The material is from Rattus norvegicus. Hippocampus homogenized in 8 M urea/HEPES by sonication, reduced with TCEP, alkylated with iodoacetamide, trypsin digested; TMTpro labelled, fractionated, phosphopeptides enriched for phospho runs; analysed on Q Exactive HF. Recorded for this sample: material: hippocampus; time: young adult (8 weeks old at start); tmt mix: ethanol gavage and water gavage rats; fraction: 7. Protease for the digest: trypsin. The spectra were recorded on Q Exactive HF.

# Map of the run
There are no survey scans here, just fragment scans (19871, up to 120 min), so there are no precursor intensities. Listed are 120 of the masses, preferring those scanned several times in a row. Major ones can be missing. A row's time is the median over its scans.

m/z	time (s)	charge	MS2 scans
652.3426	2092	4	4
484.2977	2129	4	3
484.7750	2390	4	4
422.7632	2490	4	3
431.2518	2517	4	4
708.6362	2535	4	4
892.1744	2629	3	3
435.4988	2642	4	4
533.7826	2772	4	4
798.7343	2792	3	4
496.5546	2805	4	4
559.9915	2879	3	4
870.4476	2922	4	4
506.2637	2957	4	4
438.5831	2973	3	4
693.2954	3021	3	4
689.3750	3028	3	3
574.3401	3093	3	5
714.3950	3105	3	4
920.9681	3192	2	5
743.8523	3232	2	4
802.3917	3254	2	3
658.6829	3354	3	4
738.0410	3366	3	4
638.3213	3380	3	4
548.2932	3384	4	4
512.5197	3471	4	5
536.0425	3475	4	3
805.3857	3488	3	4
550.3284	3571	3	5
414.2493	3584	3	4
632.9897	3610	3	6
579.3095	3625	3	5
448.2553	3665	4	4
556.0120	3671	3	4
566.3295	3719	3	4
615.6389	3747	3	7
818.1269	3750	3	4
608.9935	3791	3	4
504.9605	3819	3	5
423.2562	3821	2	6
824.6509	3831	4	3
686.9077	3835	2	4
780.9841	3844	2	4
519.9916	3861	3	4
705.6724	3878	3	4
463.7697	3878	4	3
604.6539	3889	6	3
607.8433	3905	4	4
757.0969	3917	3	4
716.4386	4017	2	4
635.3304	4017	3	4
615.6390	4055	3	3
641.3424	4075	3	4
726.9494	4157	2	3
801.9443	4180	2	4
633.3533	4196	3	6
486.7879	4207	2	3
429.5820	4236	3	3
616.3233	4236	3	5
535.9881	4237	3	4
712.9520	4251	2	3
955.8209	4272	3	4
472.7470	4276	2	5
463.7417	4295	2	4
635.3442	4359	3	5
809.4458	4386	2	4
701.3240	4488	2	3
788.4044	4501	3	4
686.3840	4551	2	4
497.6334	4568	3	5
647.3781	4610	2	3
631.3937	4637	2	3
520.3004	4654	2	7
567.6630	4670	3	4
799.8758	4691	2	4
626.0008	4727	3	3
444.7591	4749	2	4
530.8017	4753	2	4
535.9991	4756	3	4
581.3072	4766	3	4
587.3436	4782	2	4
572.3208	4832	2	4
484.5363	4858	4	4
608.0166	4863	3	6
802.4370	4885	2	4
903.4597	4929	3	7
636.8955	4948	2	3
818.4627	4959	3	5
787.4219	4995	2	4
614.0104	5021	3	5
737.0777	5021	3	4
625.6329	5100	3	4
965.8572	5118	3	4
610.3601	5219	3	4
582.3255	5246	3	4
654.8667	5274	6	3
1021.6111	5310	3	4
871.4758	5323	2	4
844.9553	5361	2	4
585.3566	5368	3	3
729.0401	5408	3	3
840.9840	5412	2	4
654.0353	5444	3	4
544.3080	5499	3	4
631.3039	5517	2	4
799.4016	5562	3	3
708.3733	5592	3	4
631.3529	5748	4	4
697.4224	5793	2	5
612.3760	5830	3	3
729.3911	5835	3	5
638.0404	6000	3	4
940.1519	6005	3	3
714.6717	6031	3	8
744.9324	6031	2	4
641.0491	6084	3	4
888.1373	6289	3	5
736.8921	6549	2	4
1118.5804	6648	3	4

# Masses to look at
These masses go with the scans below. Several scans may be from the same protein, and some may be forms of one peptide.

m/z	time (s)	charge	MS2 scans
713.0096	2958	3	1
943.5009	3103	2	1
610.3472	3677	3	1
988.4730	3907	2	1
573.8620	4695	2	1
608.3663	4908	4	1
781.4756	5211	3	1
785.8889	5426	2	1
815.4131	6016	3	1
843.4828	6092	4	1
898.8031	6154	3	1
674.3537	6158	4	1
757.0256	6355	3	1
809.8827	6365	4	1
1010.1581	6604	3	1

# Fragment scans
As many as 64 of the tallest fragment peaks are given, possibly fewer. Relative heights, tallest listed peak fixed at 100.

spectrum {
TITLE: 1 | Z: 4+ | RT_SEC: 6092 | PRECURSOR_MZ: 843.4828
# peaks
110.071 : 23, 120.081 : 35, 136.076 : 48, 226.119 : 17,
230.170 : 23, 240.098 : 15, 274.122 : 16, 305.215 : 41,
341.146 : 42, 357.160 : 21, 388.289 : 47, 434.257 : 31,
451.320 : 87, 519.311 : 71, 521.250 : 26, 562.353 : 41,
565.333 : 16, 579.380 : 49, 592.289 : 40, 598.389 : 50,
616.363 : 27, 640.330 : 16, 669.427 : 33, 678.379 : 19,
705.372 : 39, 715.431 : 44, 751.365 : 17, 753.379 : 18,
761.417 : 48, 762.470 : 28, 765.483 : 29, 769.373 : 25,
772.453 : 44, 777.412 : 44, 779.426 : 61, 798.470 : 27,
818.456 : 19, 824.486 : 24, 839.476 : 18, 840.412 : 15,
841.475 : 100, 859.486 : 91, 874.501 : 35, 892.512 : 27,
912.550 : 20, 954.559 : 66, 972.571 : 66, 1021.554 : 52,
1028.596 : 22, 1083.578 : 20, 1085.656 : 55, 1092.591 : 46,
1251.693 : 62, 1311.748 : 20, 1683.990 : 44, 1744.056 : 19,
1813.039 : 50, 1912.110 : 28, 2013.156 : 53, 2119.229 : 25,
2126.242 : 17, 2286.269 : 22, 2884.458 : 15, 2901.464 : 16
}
Labelled peaks:
* 451.32 = y1 +K(+304.21)
* 598.39 = y2 +F
* 669.43 = y3 +A
* 798.47 = y4 +E
* 1251.69 = y8
* 1683.99 = y9 +K(+304.21)
* 1813.04 = y10 +E
* 1912.11 = y11 +V
* 2013.16 = y12 +T
* 2126.24 = y13 +I
* 2286.27 = y14 +C(+57.02)
* 519.31 = b2 +(+304.21)-DV
* 616.36 = b3 +P
* 715.43 = b4 +V
* 772.45 = b5 +G
* 859.49 = b6 +S
* 972.57 = b7 +I
* 1085.66 = b8 +I
* 841.48 = b6-H2O
* 954.56 = b7-H2O
* 226.12 = int(PQ)
* 274.12 = int(IC(+57.02))
* 341.15 = int(PQD)
* 562.35 = int(EK(+304.21))
* 762.47 = int(TVEK(+304.21))
* 120.08 = imm F
* 305.22 = cleaved tag
Call: (+304.21)-DVPVGSIIC(+57.02)ITVEK(+304.21)PQDIEAFK(+304.21) [0.99]
Source protein: Dihydrolipoyllysine-residue acetyltransferase component of pyruvate dehydrogenase complex, mitochondrial (Dlat, P08461)

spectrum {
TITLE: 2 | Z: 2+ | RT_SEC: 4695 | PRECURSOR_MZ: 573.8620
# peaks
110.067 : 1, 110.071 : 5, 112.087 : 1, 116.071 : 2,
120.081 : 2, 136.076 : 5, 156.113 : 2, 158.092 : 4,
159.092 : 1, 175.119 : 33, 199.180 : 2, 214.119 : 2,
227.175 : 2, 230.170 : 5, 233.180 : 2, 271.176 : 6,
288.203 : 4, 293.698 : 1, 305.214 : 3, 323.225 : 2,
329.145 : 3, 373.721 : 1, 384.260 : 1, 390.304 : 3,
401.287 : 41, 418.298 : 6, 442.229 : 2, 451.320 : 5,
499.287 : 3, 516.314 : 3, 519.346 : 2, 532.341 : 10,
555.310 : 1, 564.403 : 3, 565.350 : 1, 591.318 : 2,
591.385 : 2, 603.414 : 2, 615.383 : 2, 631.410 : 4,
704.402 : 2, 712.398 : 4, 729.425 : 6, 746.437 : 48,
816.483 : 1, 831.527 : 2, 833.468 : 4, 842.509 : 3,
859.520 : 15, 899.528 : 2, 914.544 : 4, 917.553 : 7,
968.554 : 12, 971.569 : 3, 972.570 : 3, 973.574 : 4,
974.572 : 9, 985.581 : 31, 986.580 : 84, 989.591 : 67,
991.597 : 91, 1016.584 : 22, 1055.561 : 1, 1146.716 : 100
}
Labelled peaks:
* 175.12 = y1 +R
* 288.20 = y2 +I
* 401.29 = y3 +I
* 516.31 = y4 +D
* 615.38 = y5 +V
* 729.43 = y6 +N
* 418.30 = b1 +(+304.21)-L
* 532.34 = b2 +N
* 631.41 = b3 +V
* 746.44 = b4 +D
* 859.52 = b5 +I
* 158.09 = y1-NH3
* 271.18 = y2-NH3
* 384.26 = y3-NH3
* 499.29 = y4-NH3
* 712.40 = y6-NH3
* 390.30 = a1
* 603.41 = a3
* 831.53 = a5
* 565.35 = precursor-NH3 2+
* 1146.72 = precursor
* 329.15 = int(NVD)
* 442.23 = int(NVDI)
* 112.09 = imm R-NH3
* 305.21 = cleaved tag
Call: (+304.21)-LNVDIIR [0.99]
Source protein: Synaptotagmin-17 (Syt17, Q62807)

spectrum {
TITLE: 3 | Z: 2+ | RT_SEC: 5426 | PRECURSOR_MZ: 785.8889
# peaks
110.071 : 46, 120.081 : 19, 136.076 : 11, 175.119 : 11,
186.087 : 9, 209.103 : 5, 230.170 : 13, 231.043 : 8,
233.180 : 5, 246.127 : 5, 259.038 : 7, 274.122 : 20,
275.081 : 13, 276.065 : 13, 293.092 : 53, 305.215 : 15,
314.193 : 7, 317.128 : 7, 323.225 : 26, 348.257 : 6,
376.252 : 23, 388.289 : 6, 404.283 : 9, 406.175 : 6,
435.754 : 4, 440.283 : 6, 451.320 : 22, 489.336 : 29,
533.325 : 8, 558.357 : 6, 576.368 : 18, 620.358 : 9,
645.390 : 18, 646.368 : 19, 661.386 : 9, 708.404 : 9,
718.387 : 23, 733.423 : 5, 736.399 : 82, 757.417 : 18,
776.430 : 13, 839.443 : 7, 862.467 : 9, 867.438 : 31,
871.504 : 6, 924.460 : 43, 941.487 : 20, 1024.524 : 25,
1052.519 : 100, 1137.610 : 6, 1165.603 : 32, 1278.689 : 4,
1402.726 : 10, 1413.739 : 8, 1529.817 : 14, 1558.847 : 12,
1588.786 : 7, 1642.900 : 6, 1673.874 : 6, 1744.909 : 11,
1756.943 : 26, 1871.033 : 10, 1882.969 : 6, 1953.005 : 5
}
Labelled peaks:
* 293.09 = y2 +C(+57.02)N
* 406.18 = y3 +I
* 376.25 = b1 +(+304.21)-A
* 489.34 = b2 +I
* 576.37 = b3 +S
* 736.40 = b4 +C(+57.02)
* 867.44 = b5 +M
* 924.46 = b6 +G
* 1052.52 = b7 +Q
* 1165.60 = b8 +I
* 1278.69 = b9 +I
* 275.08 = y2-H2O
* 276.07 = y2-NH3
* 558.36 = b3-H2O
* 718.39 = b4-H2O
* 348.26 = a1
* 708.40 = a4
* 839.44 = a5
* 1024.52 = a7
* 1137.61 = a8
* 186.09 = int(GQ)
* 246.13 = int(IC(+57.02)-CO)
* 274.12 = int(IC(+57.02))
* 317.13 = int(MGQ)
* 305.22 = cleaved tag
Call: (+304.21)-AISC(+57.02)MGQIIC(+57.02)N [0.99]
Source protein: Cullin-associated NEDD8-dissociated protein 1 (Cand1, P97536)

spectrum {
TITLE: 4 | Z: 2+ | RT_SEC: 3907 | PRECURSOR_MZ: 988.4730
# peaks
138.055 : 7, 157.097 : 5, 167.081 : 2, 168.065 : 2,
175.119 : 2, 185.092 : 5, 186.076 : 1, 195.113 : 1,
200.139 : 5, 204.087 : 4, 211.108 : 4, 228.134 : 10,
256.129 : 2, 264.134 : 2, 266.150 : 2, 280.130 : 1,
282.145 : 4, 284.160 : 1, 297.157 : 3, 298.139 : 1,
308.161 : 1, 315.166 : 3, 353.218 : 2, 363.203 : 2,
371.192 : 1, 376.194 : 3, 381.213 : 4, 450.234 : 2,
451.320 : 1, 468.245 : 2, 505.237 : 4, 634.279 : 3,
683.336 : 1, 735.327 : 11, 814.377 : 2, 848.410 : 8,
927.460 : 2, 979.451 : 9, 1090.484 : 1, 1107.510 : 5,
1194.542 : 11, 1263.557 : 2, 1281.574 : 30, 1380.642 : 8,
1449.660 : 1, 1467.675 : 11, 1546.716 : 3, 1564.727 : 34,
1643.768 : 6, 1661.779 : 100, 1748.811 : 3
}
Labelled peaks:
* 175.12 = y1 +R
* 376.19 = y3 +SN
* 505.24 = y4 +E
* 634.28 = y5 +E
* 735.33 = y6 +T
* 848.41 = y7 +I
* 979.45 = y8 +M
* 1107.51 = y9 +Q
* 1194.54 = y10 +S
* 1281.57 = y11 +S
* 1380.64 = y12 +V
* 1467.68 = y13 +S
* 1564.73 = y14 +P
* 1661.78 = y15 +P
* 1748.81 = y16 +S
* 228.13 = b2 +NL
* 315.17 = b3 +S
* 1090.48 = y9-NH3
* 1263.56 = y11-H2O
* 1449.66 = y13-H2O
* 1546.72 = y14-H2O
* 1643.77 = y15-H2O
* 211.11 = b2-NH3
* 297.16 = b3-H2O
* 298.14 = b3-NH3
* 200.14 = a2
* 157.10 = int(SP-CO)
* 167.08 = int(SP-H2O)
* 185.09 = int(SP)
* 195.11 = int(PP)
* 264.13 = int(SPP-H2O)
* 266.15 = int(PSV-H2O)
* 282.15 = int(SPP)
* 284.16 = int(PSV)
* 371.19 = int(PSVS)
* 381.21 = int(PPSV)
* 468.25 = int(PPSVS)
Call: NLSPPSVSSQMITEESNR [0.99]
Source protein: Ring finger protein 214 (Rnf214, D4A3V4)

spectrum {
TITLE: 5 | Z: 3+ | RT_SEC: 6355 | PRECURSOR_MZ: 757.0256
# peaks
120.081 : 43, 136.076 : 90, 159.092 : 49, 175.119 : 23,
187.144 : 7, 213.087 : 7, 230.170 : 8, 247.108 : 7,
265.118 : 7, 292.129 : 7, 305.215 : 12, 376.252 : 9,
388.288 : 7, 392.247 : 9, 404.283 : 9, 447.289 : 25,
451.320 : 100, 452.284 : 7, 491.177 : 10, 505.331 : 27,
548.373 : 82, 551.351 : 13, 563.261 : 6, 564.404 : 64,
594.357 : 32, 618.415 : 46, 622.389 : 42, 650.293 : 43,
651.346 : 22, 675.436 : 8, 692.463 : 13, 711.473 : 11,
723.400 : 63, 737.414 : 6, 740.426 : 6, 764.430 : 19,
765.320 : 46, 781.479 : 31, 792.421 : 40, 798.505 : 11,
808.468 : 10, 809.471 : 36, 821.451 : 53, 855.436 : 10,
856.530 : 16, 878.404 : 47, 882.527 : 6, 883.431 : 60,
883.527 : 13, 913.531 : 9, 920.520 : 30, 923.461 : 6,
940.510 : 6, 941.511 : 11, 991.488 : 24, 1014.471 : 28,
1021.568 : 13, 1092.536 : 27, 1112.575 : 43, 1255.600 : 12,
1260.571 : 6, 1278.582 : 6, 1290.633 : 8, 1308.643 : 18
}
Labelled peaks:
* 175.12 = y1 +R
* 563.26 = y4 +C(+57.02)LD
* 650.29 = y5 +S
* 765.32 = y6 +D
* 878.40 = y7 +L
* 991.49 = y8 +L
* 1092.54 = y9 +T
* 1255.60 = y10 +Y
* 376.25 = b1 +(+304.21)-A
* 447.29 = b2 +A
* 594.36 = b3 +F
* 723.40 = b4 +E
* 883.43 = b5 +C(+57.02)
* 1014.47 = b6 +M
* 1278.58 = b8 +YT
* 1260.57 = b8-H2O
* 855.44 = a5
* 120.08 = imm F
* 136.08 = imm Y
* 305.22 = cleaved tag
Call: (+304.21)-AAFEC(+57.02)MYTLLDSC(+57.02)LDR [0.99]
Source protein: Cullin-associated NEDD8-dissociated protein 1 (Cand1, P97536)
Probably co-isolated: (+304.21)-VSC(+57.02)LGVTDDGMAVATGSWDSFLK(+304.21), charge 4, m/z 756.89; its peaks: y1 451.32, y2 564.40, b3 651.35, y3 711.47, b4 764.43, y4 798.51, b5 821.45, y5 913.53, b6 920.52, b7 1021.57, b10 1308.64

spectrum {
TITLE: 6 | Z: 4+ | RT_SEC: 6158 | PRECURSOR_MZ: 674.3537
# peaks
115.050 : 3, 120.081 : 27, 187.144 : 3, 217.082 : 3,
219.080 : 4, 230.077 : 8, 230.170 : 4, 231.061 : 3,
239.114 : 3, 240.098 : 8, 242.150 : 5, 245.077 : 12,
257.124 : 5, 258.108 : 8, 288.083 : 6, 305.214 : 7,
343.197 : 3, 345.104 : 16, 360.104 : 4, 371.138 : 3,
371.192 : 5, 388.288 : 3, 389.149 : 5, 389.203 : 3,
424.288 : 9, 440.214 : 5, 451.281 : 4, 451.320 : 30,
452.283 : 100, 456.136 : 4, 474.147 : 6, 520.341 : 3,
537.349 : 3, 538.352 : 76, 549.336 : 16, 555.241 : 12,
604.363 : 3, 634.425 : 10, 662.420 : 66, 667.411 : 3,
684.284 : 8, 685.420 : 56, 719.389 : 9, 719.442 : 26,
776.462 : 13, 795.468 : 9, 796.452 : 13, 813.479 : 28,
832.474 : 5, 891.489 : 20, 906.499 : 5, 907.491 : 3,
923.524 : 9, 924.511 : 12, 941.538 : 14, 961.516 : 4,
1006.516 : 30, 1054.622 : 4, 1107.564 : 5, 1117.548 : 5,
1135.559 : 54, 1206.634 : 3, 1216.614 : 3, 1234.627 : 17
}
Labelled peaks:
* 451.32 = y1 +K(+304.21)
* 538.35 = y2 +S
* 685.42 = y3 +F
* 813.48 = y4 +Q
* 941.54 = y5 +Q
* 1054.62 = y6 +L
* 452.28 = b1 +(+304.21)-F
* 549.34 = b2 +P
* 662.42 = b3 +L
* 719.44 = b4 +G
* 776.46 = b5 +G
* 891.49 = b6 +D
* 1006.52 = b7 +D
* 1135.56 = b8 +E
* 1234.63 = b9 +V
* 520.34 = y2-H2O
* 667.41 = y3-H2O
* 795.47 = y4-H2O
* 796.45 = y4-NH3
* 923.52 = y5-H2O
* 924.51 = y5-NH3
* 1117.55 = b8-H2O
* 1216.61 = b9-H2O
* 424.29 = a1
* 634.43 = a3
* 1107.56 = a8
* 1206.63 = a9
* 115.05 = int(GG)
* 217.08 = int(DE-CO)
* 219.08 = int(MS)
* 230.08 = int(GGD)
* 231.06 = int(DD)
* 242.15 = int(LQ)
* 245.08 = int(DE)
* 257.12 = int(QQ)
* 288.08 = int(GDD)
* 343.20 = int(TLQ)
* 345.10 = int(GGDD)
* 360.10 = int(DDE)
* 389.20 = int(SSTL)
* 440.21 = int(PLGGD)
* 555.24 = int(PLGGDD)
* 120.08 = imm F
* 305.21 = cleaved tag
Call: (+304.21)-FPLGGDDEVMSSTLQQFSK(+304.21) [0.99]
Source protein: Adaptor protein, phosphotyrosine interacting with PH domain and leucine zipper 1 (Appl1, A0ABK0M7T7)

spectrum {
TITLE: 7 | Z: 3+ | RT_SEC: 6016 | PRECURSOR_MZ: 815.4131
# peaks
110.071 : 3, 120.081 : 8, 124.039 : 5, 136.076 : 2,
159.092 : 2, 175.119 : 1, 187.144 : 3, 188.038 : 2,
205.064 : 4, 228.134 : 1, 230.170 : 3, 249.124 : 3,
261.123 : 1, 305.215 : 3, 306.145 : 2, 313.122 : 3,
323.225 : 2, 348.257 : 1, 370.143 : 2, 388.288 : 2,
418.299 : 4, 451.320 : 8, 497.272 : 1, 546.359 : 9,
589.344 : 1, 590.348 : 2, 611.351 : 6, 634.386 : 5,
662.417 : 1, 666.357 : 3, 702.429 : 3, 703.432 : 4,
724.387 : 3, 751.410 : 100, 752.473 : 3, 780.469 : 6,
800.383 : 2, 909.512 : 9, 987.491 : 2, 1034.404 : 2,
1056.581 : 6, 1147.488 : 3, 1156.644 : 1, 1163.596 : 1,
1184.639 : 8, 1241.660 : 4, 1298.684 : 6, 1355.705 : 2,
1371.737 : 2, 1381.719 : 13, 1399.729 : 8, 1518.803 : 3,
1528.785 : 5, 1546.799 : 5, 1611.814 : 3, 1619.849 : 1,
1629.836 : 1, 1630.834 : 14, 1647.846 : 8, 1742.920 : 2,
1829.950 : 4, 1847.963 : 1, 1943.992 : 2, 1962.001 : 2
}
Labelled peaks:
* 313.12 = y2 +M(+15.99)F
* 370.14 = y3 +G
* 418.30 = b1 +(+304.21)-L
* 546.36 = b2 +Q
* 780.47 = b4 +PH
* 909.51 = b5 +E
* 1056.58 = b6 +F
* 1184.64 = b7 +Q
* 1241.66 = b8 +G
* 1298.68 = b9 +G
* 1399.73 = b10 +T
* 1546.80 = b11 +F
* 1647.85 = b12 +T
* 1847.96 = b14 +IS
* 1962.00 = b15 +N
* 249.12 = y2-CH4SO
* 306.15 = y3-CH4SO
* 1381.72 = b10-H2O
* 1528.79 = b11-H2O
* 1629.84 = b12-H2O
* 1630.83 = b12-NH3
* 1742.92 = b13-H2O
* 1829.95 = b14-H2O
* 1943.99 = b15-H2O
* 752.47 = a4
* 1156.64 = a7
* 1371.74 = a10
* 1518.80 = a11
* 1619.85 = a12
* 110.07 = imm H
* 120.08 = imm F
* 305.22 = cleaved tag
Call: (+304.21)-LQPHEFQGGTFTISNLGM(+15.99)F [0.99]
Source protein: Dihydrolipoyllysine-residue acetyltransferase component of pyruvate dehydrogenase complex, mitochondrial (Dlat, P08461)

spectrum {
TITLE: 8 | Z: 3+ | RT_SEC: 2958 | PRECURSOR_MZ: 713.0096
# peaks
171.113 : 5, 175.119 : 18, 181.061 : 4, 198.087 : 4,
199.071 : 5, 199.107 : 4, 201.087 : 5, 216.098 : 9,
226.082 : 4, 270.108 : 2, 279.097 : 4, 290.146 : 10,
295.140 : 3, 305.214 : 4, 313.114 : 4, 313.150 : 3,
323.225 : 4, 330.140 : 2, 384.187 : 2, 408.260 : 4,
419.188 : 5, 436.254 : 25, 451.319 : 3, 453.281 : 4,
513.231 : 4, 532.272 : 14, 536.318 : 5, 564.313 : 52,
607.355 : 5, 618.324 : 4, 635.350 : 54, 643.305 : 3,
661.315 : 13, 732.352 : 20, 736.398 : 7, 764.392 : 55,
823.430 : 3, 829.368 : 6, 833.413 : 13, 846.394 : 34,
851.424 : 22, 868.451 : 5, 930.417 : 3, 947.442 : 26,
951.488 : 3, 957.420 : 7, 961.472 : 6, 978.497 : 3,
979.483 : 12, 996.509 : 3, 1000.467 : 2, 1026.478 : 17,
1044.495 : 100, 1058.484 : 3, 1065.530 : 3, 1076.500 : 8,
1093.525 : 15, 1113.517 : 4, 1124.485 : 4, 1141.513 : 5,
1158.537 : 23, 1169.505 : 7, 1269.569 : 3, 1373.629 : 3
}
Labelled peaks:
* 175.12 = y1 +R
* 290.15 = y2 +D
* 419.19 = y3 +E
* 532.27 = y4 +L
* 661.32 = y5 +E
* 732.35 = y6 +A
* 846.39 = y7 +N
* 947.44 = y8 +T
* 1044.50 = y9 +P
* 1158.54 = y10 +N
* 1373.63 = y12 +SQ
* 436.25 = b1 +(+304.21)-M
* 564.31 = b2 +Q
* 635.35 = b3 +A
* 764.39 = b4 +E
* 851.42 = b5 +S
* 979.48 = b6 +Q
* 1093.53 = b7 +N
* 643.31 = y5-H2O
* 829.37 = y7-NH3
* 930.42 = y8-NH3
* 1026.48 = y9-H2O
* 1141.51 = y10-NH3
* 1269.57 = y11-NH3
* 618.32 = b3-NH3
* 833.41 = b5-H2O
* 961.47 = b6-H2O
* 1076.50 = b7-NH3
* 408.26 = a1
* 536.32 = a2
* 607.36 = a3
* 736.40 = a4
* 823.43 = a5
* 951.49 = a6
* 1065.53 = a7
* 171.11 = int(PT-CO)
* 198.09 = int(SQ-H2O)
* 199.11 = int(PT)
* 201.09 = int(AE)
* 216.10 = int(SQ)
* 295.14 = int(NPT-H2O)
* 313.15 = int(NPT)
* 330.14 = int(SQN)
* 384.19 = int(PTNA)
* 513.23 = int(PTNAE)
* 305.21 = cleaved tag
Call: (+304.21)-MQAESQNPTNAELEDR [0.99]
Source protein: Tankyrase 1 binding protein 1 (Tnks1bp1, D3ZF26)

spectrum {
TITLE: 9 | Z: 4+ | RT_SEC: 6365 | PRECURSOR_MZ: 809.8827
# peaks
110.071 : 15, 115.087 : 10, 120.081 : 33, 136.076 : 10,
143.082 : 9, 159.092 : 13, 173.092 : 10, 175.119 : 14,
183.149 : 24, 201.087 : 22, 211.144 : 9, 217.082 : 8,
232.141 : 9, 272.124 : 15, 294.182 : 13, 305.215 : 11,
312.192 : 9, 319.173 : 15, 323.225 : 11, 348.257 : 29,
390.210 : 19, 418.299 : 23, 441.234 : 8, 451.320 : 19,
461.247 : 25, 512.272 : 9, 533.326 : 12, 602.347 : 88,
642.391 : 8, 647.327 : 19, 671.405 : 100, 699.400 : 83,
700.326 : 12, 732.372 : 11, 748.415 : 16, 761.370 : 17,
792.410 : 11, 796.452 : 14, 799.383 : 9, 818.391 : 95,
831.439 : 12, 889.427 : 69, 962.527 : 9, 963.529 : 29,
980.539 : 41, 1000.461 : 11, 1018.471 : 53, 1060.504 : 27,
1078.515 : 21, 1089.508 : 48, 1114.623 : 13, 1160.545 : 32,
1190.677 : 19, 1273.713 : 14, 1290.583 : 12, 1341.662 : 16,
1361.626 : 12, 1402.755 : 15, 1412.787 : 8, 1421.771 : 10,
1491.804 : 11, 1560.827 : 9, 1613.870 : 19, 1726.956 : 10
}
Labelled peaks:
* 175.12 = y1 +R
* 232.14 = y2 +G
* 319.17 = y3 +S
* 390.21 = y4 +A
* 461.25 = y5 +A
* 647.33 = y6 +W
* 761.37 = y7 +N
* 818.39 = y8 +G
* 889.43 = y9 +A
* 1018.47 = y10 +E
* 1089.51 = y11 +A
* 1160.55 = y12 +A
* 418.30 = b1 +(+304.21)-L
* 533.33 = b2 +D
* 700.33 = b3 +S(+79.97)
* 1078.52 = b7
* 1000.46 = y10-H2O
* 602.35 = b3-H3PO4
* 699.40 = b4-H3PO4
* 796.45 = b5-H3PO4
* 980.54 = b7-H3PO4
* 1060.50 = b7-H2O
* 1190.68 = b9-H3PO4
* 1491.80 = b12-H3PO4
* 115.09 = int(AA-CO)
* 143.08 = int(AA)
* 173.09 = int(EA-CO)
* 183.15 = int(PI-CO)
* 201.09 = int(EA)
* 211.14 = int(PI)
* 217.08 = int(SE)
* 272.12 = int(EAA)
* 294.18 = int(PIT-H2O)
* 312.19 = int(PIT)
* 441.23 = int(PITE)
* 512.27 = int(PITEA)
* 159.09 = imm W
* 305.22 = cleaved tag
Call: (+304.21)-LDS(+79.97)PPPSPITEASEAAEAAEAGNWAASGR [0.99]
Source protein: Tankyrase 1 binding protein 1 (Tnks1bp1, D3ZF26)

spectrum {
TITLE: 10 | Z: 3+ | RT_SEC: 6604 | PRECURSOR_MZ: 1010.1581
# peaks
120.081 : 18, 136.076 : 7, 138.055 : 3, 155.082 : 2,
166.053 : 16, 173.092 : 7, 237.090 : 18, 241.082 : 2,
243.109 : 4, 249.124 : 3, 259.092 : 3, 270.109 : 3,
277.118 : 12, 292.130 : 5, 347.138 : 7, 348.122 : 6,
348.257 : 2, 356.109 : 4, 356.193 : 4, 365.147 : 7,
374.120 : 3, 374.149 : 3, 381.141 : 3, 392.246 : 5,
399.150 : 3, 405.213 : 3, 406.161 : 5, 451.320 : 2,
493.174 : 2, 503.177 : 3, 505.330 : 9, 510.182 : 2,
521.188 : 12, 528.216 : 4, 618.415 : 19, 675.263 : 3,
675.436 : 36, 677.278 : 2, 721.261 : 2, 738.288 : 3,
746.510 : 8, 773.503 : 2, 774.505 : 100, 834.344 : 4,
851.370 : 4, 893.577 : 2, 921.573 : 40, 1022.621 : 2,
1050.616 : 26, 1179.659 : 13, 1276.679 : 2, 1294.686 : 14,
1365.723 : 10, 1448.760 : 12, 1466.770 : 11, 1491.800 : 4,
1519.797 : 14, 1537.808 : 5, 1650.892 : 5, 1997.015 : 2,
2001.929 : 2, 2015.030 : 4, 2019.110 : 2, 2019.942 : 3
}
Labelled peaks:
* 166.05 = y1 +M(+15.99)
* 237.09 = y2 +A
* 365.15 = y3 +Q
* 528.22 = y4 +Y
* 392.25 = b1 +(+304.21)-S
* 505.33 = b2 +L
* 618.42 = b3 +L
* 675.44 = b4 +G
* 774.51 = b5 +V
* 921.57 = b6 +F
* 1050.62 = b7 +E
* 1179.66 = b8 +E
* 1294.69 = b9 +D
* 1365.72 = b10 +A
* 1466.77 = b11 +T
* 1537.81 = b12 +A
* 1650.89 = b13 +I
* 2015.03 = b16 +SNY
* 173.09 = y2-CH4SO
* 347.14 = y3-H2O
* 348.12 = y3-NH3
* 1276.68 = b9-H2O
* 1448.76 = b11-H2O
* 1519.80 = b12-H2O
* 1997.02 = b16-H2O
* 746.51 = a5
* 893.58 = a6
* 1022.62 = a7
* 241.08 = int(EE-H2O)
* 243.11 = int(NQ)
* 249.12 = int(FE-CO)
* 259.09 = int(EE)
* 277.12 = int(FE)
* 292.13 = int(YQ)
* 356.11 = int(EED-H2O)
* 356.19 = int(NQL)
* 374.12 = int(EED)
* 374.15 = int(MNQ)
* 405.21 = int(QLY)
* 406.16 = int(FEE)
* 521.19 = int(FEED)
* 120.08 = imm F
* 136.08 = imm Y
Call: (+304.21)-SLLGVFEEDATAISNYMNQLYQAM(+15.99) [0.99]
Source protein: Adaptor protein, phosphotyrosine interacting with PH domain and leucine zipper 1 (Appl1, A0ABK0M7T7)

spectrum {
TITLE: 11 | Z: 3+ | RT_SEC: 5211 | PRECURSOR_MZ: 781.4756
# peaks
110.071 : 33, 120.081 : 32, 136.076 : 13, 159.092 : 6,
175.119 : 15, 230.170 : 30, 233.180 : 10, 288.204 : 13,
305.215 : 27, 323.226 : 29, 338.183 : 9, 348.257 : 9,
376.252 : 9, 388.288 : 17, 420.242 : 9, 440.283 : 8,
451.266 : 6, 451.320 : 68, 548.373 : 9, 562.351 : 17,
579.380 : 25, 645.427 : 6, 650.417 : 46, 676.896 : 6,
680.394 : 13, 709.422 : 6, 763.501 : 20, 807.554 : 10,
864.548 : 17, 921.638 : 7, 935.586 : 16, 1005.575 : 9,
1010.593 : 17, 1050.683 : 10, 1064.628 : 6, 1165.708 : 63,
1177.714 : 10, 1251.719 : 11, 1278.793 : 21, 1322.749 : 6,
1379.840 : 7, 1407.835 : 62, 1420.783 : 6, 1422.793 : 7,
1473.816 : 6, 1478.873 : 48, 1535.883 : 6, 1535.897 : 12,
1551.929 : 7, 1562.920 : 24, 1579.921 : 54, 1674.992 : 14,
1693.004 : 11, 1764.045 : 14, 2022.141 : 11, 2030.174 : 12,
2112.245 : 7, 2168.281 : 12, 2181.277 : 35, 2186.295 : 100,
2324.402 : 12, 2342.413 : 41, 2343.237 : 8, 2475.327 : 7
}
Labelled peaks:
* 451.32 = y1 +K(+304.21)
* 579.38 = y2 +Q
* 650.42 = y3 +A
* 763.50 = y4 +L
* 864.55 = y5 +T
* 935.59 = y6 +A
* 1064.63 = y7 +E
* 1177.71 = y8 +L
* 376.25 = b1 +(+304.21)-A
* 921.64 = b3 +K(+304.21)I
* 1050.68 = b4 +E
* 1165.71 = b5 +D
* 1278.79 = b6 +L
* 1407.84 = b7 +E
* 1478.87 = b8 +A
* 1579.92 = b9 +T
* 1693.00 = b10 +L
* 1764.05 = b11 +A
* 562.35 = y2-NH3
* 1674.99 = b10-H2O
* 348.26 = a1
* 1379.84 = a7
* 1551.93 = a9
* 2342.41 = precursor
* 305.22 = cleaved tag
Call: (+304.21)-AK(+304.21)IEDLEATLAQK(+304.21) [0.99]
Source protein: Janus kinase and microtubule interacting protein 2 (Jakmip2, A0A0G2JT21)

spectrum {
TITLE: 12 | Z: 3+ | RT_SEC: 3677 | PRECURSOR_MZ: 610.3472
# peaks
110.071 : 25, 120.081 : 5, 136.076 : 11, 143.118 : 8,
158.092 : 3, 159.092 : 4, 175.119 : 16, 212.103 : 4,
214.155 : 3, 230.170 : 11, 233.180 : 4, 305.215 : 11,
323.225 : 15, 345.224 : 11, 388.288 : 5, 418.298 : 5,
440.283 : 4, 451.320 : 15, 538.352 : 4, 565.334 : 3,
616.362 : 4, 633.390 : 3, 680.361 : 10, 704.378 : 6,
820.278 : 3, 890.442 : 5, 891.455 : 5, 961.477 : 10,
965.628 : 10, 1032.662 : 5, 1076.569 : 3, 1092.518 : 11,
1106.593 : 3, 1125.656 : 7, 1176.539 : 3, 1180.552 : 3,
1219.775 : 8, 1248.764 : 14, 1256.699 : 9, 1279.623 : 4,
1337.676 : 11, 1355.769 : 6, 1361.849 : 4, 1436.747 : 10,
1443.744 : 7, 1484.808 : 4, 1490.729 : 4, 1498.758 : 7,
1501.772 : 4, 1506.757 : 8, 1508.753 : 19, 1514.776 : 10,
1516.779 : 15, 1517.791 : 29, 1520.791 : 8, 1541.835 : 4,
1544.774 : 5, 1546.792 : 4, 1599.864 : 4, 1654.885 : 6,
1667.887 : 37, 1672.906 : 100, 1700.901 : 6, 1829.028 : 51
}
Labelled peaks:
* 175.12 = y1 +R
* 345.22 = y3 +GL
* 704.38 = y6 +MVE
* 890.44 = y8 +GE
* 961.48 = y9 +A
* 1092.52 = y10 +M
* 1125.66 = b5
* 1256.70 = b6 +M
* 1355.77 = b7 +V
* 1484.81 = b8 +E
* 1541.84 = b9 +G
* 158.09 = y1-NH3
* 1829.03 = precursor
* 305.22 = cleaved tag
Call: (+304.21)-K(+304.21)MAGEMVEGLR [0.90]
Source protein: Fractalkine (Cx3cl1, O55145)

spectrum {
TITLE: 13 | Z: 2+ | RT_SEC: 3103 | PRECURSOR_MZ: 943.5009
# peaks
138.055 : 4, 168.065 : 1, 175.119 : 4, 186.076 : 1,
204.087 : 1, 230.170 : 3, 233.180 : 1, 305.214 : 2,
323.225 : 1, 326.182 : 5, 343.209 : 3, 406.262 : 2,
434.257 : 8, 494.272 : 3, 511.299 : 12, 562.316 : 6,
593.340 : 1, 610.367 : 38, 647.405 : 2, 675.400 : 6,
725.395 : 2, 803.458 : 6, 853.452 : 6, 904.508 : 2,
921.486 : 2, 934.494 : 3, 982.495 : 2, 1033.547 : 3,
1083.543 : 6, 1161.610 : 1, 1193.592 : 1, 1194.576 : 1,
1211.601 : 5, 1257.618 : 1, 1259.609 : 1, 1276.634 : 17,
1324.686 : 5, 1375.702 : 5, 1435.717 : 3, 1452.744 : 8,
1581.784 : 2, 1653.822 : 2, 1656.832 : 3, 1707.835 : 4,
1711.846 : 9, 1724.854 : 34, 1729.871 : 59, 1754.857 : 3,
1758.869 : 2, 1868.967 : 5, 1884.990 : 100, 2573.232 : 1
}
Labelled peaks:
* 175.12 = y1 +R
* 343.21 = y3 +PA
* 511.30 = y5 +PA
* 610.37 = y6 +V
* 725.40 = y7 +D
* 853.45 = y8 +Q
* 982.50 = y9 +E
* 1083.54 = y10 +T
* 1211.60 = y11 +Q
* 1324.69 = y12 +L
* 1452.74 = y13 +Q
* 434.26 = b1 +(+304.21)-E
* 562.32 = b2 +Q
* 675.40 = b3 +L
* 803.46 = b4 +Q
* 904.51 = b5 +T
* 1033.55 = b6 +E
* 1161.61 = b7 +Q
* 1276.63 = b8 +D
* 1375.70 = b9 +V
* 326.18 = y3-NH3
* 494.27 = y5-NH3
* 593.34 = y6-NH3
* 1193.59 = y11-H2O
* 1194.58 = y11-NH3
* 1435.72 = y13-NH3
* 1259.61 = b8-NH3
* 406.26 = a1
* 647.41 = a3
* 934.49 = precursor-H2O 2+
* 305.21 = cleaved tag
Call: (+304.21)-EQLQTEQDVPAPAR [0.99]
Source protein: E3 ubiquitin-protein ligase RNF170 (Rnf170, A6IVZ0)

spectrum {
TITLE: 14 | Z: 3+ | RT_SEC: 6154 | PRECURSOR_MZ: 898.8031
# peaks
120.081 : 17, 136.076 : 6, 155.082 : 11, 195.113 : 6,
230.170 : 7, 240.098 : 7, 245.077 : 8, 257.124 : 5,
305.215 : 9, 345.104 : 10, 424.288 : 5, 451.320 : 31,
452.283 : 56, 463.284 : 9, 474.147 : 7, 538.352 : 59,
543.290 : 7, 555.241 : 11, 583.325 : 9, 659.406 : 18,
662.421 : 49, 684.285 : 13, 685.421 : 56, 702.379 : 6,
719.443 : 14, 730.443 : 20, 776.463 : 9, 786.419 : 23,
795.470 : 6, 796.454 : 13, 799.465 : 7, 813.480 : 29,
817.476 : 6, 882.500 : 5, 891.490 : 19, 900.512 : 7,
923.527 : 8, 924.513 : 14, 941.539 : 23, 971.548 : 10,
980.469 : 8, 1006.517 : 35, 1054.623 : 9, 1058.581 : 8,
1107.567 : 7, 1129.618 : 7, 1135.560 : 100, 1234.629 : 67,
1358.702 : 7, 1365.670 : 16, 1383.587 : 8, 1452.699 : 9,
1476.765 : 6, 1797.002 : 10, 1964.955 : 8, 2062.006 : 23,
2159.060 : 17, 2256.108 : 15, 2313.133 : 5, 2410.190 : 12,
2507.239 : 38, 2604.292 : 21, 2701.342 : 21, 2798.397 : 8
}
The same neutral mass as scan 6, in a different charge state and at about the same time. Shared peaks include that scan's b8, b9, y1, y2, y3, y4, y5 and y6.
Labelled peaks:
* 451.32 = y1 +K(+304.21)
* 538.35 = y2 +S
* 685.42 = y3 +F
* 813.48 = y4 +Q
* 941.54 = y5 +Q
* 1054.62 = y6 +L
* 452.28 = b1 +(+304.21)-F
* 662.42 = b3 +PL
* 719.44 = b4 +G
* 776.46 = b5 +G
* 891.49 = b6 +D
* 1006.52 = b7 +D
* 1135.56 = b8 +E
* 1234.63 = b9 +V
* 1365.67 = b10 +M
* 1452.70 = b11 +S
* 795.47 = y4-H2O
* 796.45 = y4-NH3
* 923.53 = y5-H2O
* 924.51 = y5-NH3
* 424.29 = a1
* 1107.57 = a8
* 245.08 = int(DE)
* 257.12 = int(QQ)
* 345.10 = int(GGDD)
* 555.24 = int(PLGGDD)
* 120.08 = imm F
* 305.22 = cleaved tag
Call: (+304.21)-FPLGGDDEVMSSTLQQFSK(+304.21) [0.99]
Source protein: Adaptor protein, phosphotyrosine interacting with PH domain and leucine zipper 1 (Appl1, A0ABK0M7T7)

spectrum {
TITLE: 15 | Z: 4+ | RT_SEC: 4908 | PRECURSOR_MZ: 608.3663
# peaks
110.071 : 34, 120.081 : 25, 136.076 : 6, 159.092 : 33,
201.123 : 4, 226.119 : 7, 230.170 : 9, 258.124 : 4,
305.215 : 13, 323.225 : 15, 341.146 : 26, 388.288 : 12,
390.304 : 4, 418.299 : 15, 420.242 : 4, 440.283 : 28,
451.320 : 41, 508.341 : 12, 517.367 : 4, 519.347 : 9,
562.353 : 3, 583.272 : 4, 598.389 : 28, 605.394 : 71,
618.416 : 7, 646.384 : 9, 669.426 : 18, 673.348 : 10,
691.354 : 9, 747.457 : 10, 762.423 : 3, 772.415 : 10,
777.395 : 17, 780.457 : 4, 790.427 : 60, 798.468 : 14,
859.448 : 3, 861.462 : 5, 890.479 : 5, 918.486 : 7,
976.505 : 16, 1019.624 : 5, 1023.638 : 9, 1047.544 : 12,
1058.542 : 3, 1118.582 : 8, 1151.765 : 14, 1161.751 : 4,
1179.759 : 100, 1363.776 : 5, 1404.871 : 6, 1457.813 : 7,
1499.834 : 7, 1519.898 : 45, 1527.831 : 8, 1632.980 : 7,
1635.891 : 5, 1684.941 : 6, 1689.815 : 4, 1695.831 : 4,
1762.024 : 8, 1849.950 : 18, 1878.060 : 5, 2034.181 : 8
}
Compared with scan 1, the neutral mass is about 940.47 Da lighter. Shared peaks include scan 1's y1, y2, y3 and y4.
Labelled peaks:
* 451.32 = y1 +K(+304.21)
* 598.39 = y2 +F
* 669.43 = y3 +A
* 798.47 = y4 +E
* 418.30 = b1 +(+304.21)-I
* 519.35 = b2 +T
* 618.42 = b3 +V
* 747.46 = b4 +E
* 1179.76 = b5 +K(+304.21)
* 1404.87 = b7 +PQ
* 1519.90 = b8 +D
* 1632.98 = b9 +I
* 1762.02 = b10 +E
* 780.46 = y4-H2O
* 1161.75 = b5-H2O
* 390.30 = a1
* 1151.77 = a5
* 341.15 = int(PQD)
* 583.27 = int(PQDIE)
* 120.08 = imm F
* 305.22 = cleaved tag
Call: (+304.21)-ITVEK(+304.21)PQDIEAFK(+304.21) [0.99]
Source protein: Dihydrolipoyllysine-residue acetyltransferase component of pyruvate dehydrogenase complex, mitochondrial (Dlat, P08461)

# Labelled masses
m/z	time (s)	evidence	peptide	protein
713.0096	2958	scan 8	(+304.21)-MQAESQNPTNAELEDR	Tnks1bp1
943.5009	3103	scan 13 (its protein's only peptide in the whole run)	(+304.21)-EQLQTEQDVPAPAR	Rnf170 (rests on one peptide)
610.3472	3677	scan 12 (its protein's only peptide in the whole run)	(+304.21)-K(+304.21)MAGEMVEGLR	Cx3cl1 (rests on one peptide)
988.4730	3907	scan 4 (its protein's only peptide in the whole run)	NLSPPSVSSQMITEESNR	Rnf214 (rests on one peptide)
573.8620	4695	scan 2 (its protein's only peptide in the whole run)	(+304.21)-LNVDIIR	Syt17 (rests on one peptide)
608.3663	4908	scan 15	(+304.21)-ITVEK(+304.21)PQDIEAFK(+304.21)	Dlat
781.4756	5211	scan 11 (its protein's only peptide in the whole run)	(+304.21)-AK(+304.21)IEDLEATLAQK(+304.21)	Jakmip2 (rests on one peptide)
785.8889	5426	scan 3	(+304.21)-AISC(+57.02)MGQIIC(+57.02)N	Cand1
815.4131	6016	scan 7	(+304.21)-LQPHEFQGGTFTISNLGM(+15.99)F	Dlat
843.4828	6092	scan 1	(+304.21)-DVPVGSIIC(+57.02)ITVEK(+304.21)PQDIEAFK(+304.21)	Dlat
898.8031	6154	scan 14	(+304.21)-FPLGGDDEVMSSTLQQFSK(+304.21)	Appl1
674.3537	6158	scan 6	(+304.21)-FPLGGDDEVMSSTLQQFSK(+304.21)	Appl1
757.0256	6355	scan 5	(+304.21)-AAFEC(+57.02)MYTLLDSC(+57.02)LDR	Cand1
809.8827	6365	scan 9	(+304.21)-LDS(+79.97)PPPSPITEASEAAEAAEAGNWAASGR	Tnks1bp1
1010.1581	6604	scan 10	(+304.21)-SLLGVFEEDATAISNYMNQLYQAM(+15.99)	Appl1

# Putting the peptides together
- Scans 1, 7 and 15: 3 peptides of Dihydrolipoyllysine-residue acetyltransferase component of pyruvate dehydrogenase complex, mitochondrial (Dlat, P08461). These scans cover residues 147-168 and 538-556 of its 632 residues.
- Scans 3 and 5: 2 peptides of Cullin-associated NEDD8-dissociated protein 1 (Cand1, P97536). These scans cover residues 589-599 and 1084-1099 of its 1230 residues.
- Scans 6, 10 and 14: 2 peptides of Adaptor protein, phosphotyrosine interacting with PH domain and leucine zipper 1 (Appl1, A0ABK0M7T7). These scans cover residues 21-44 and 73-91 of its 720 residues.
- Scans 8 and 9: 2 peptides of Tankyrase 1 binding protein 1 (Tnks1bp1, D3ZF26). These scans cover residues 488-516 and 1051-1066 of its 1705 residues.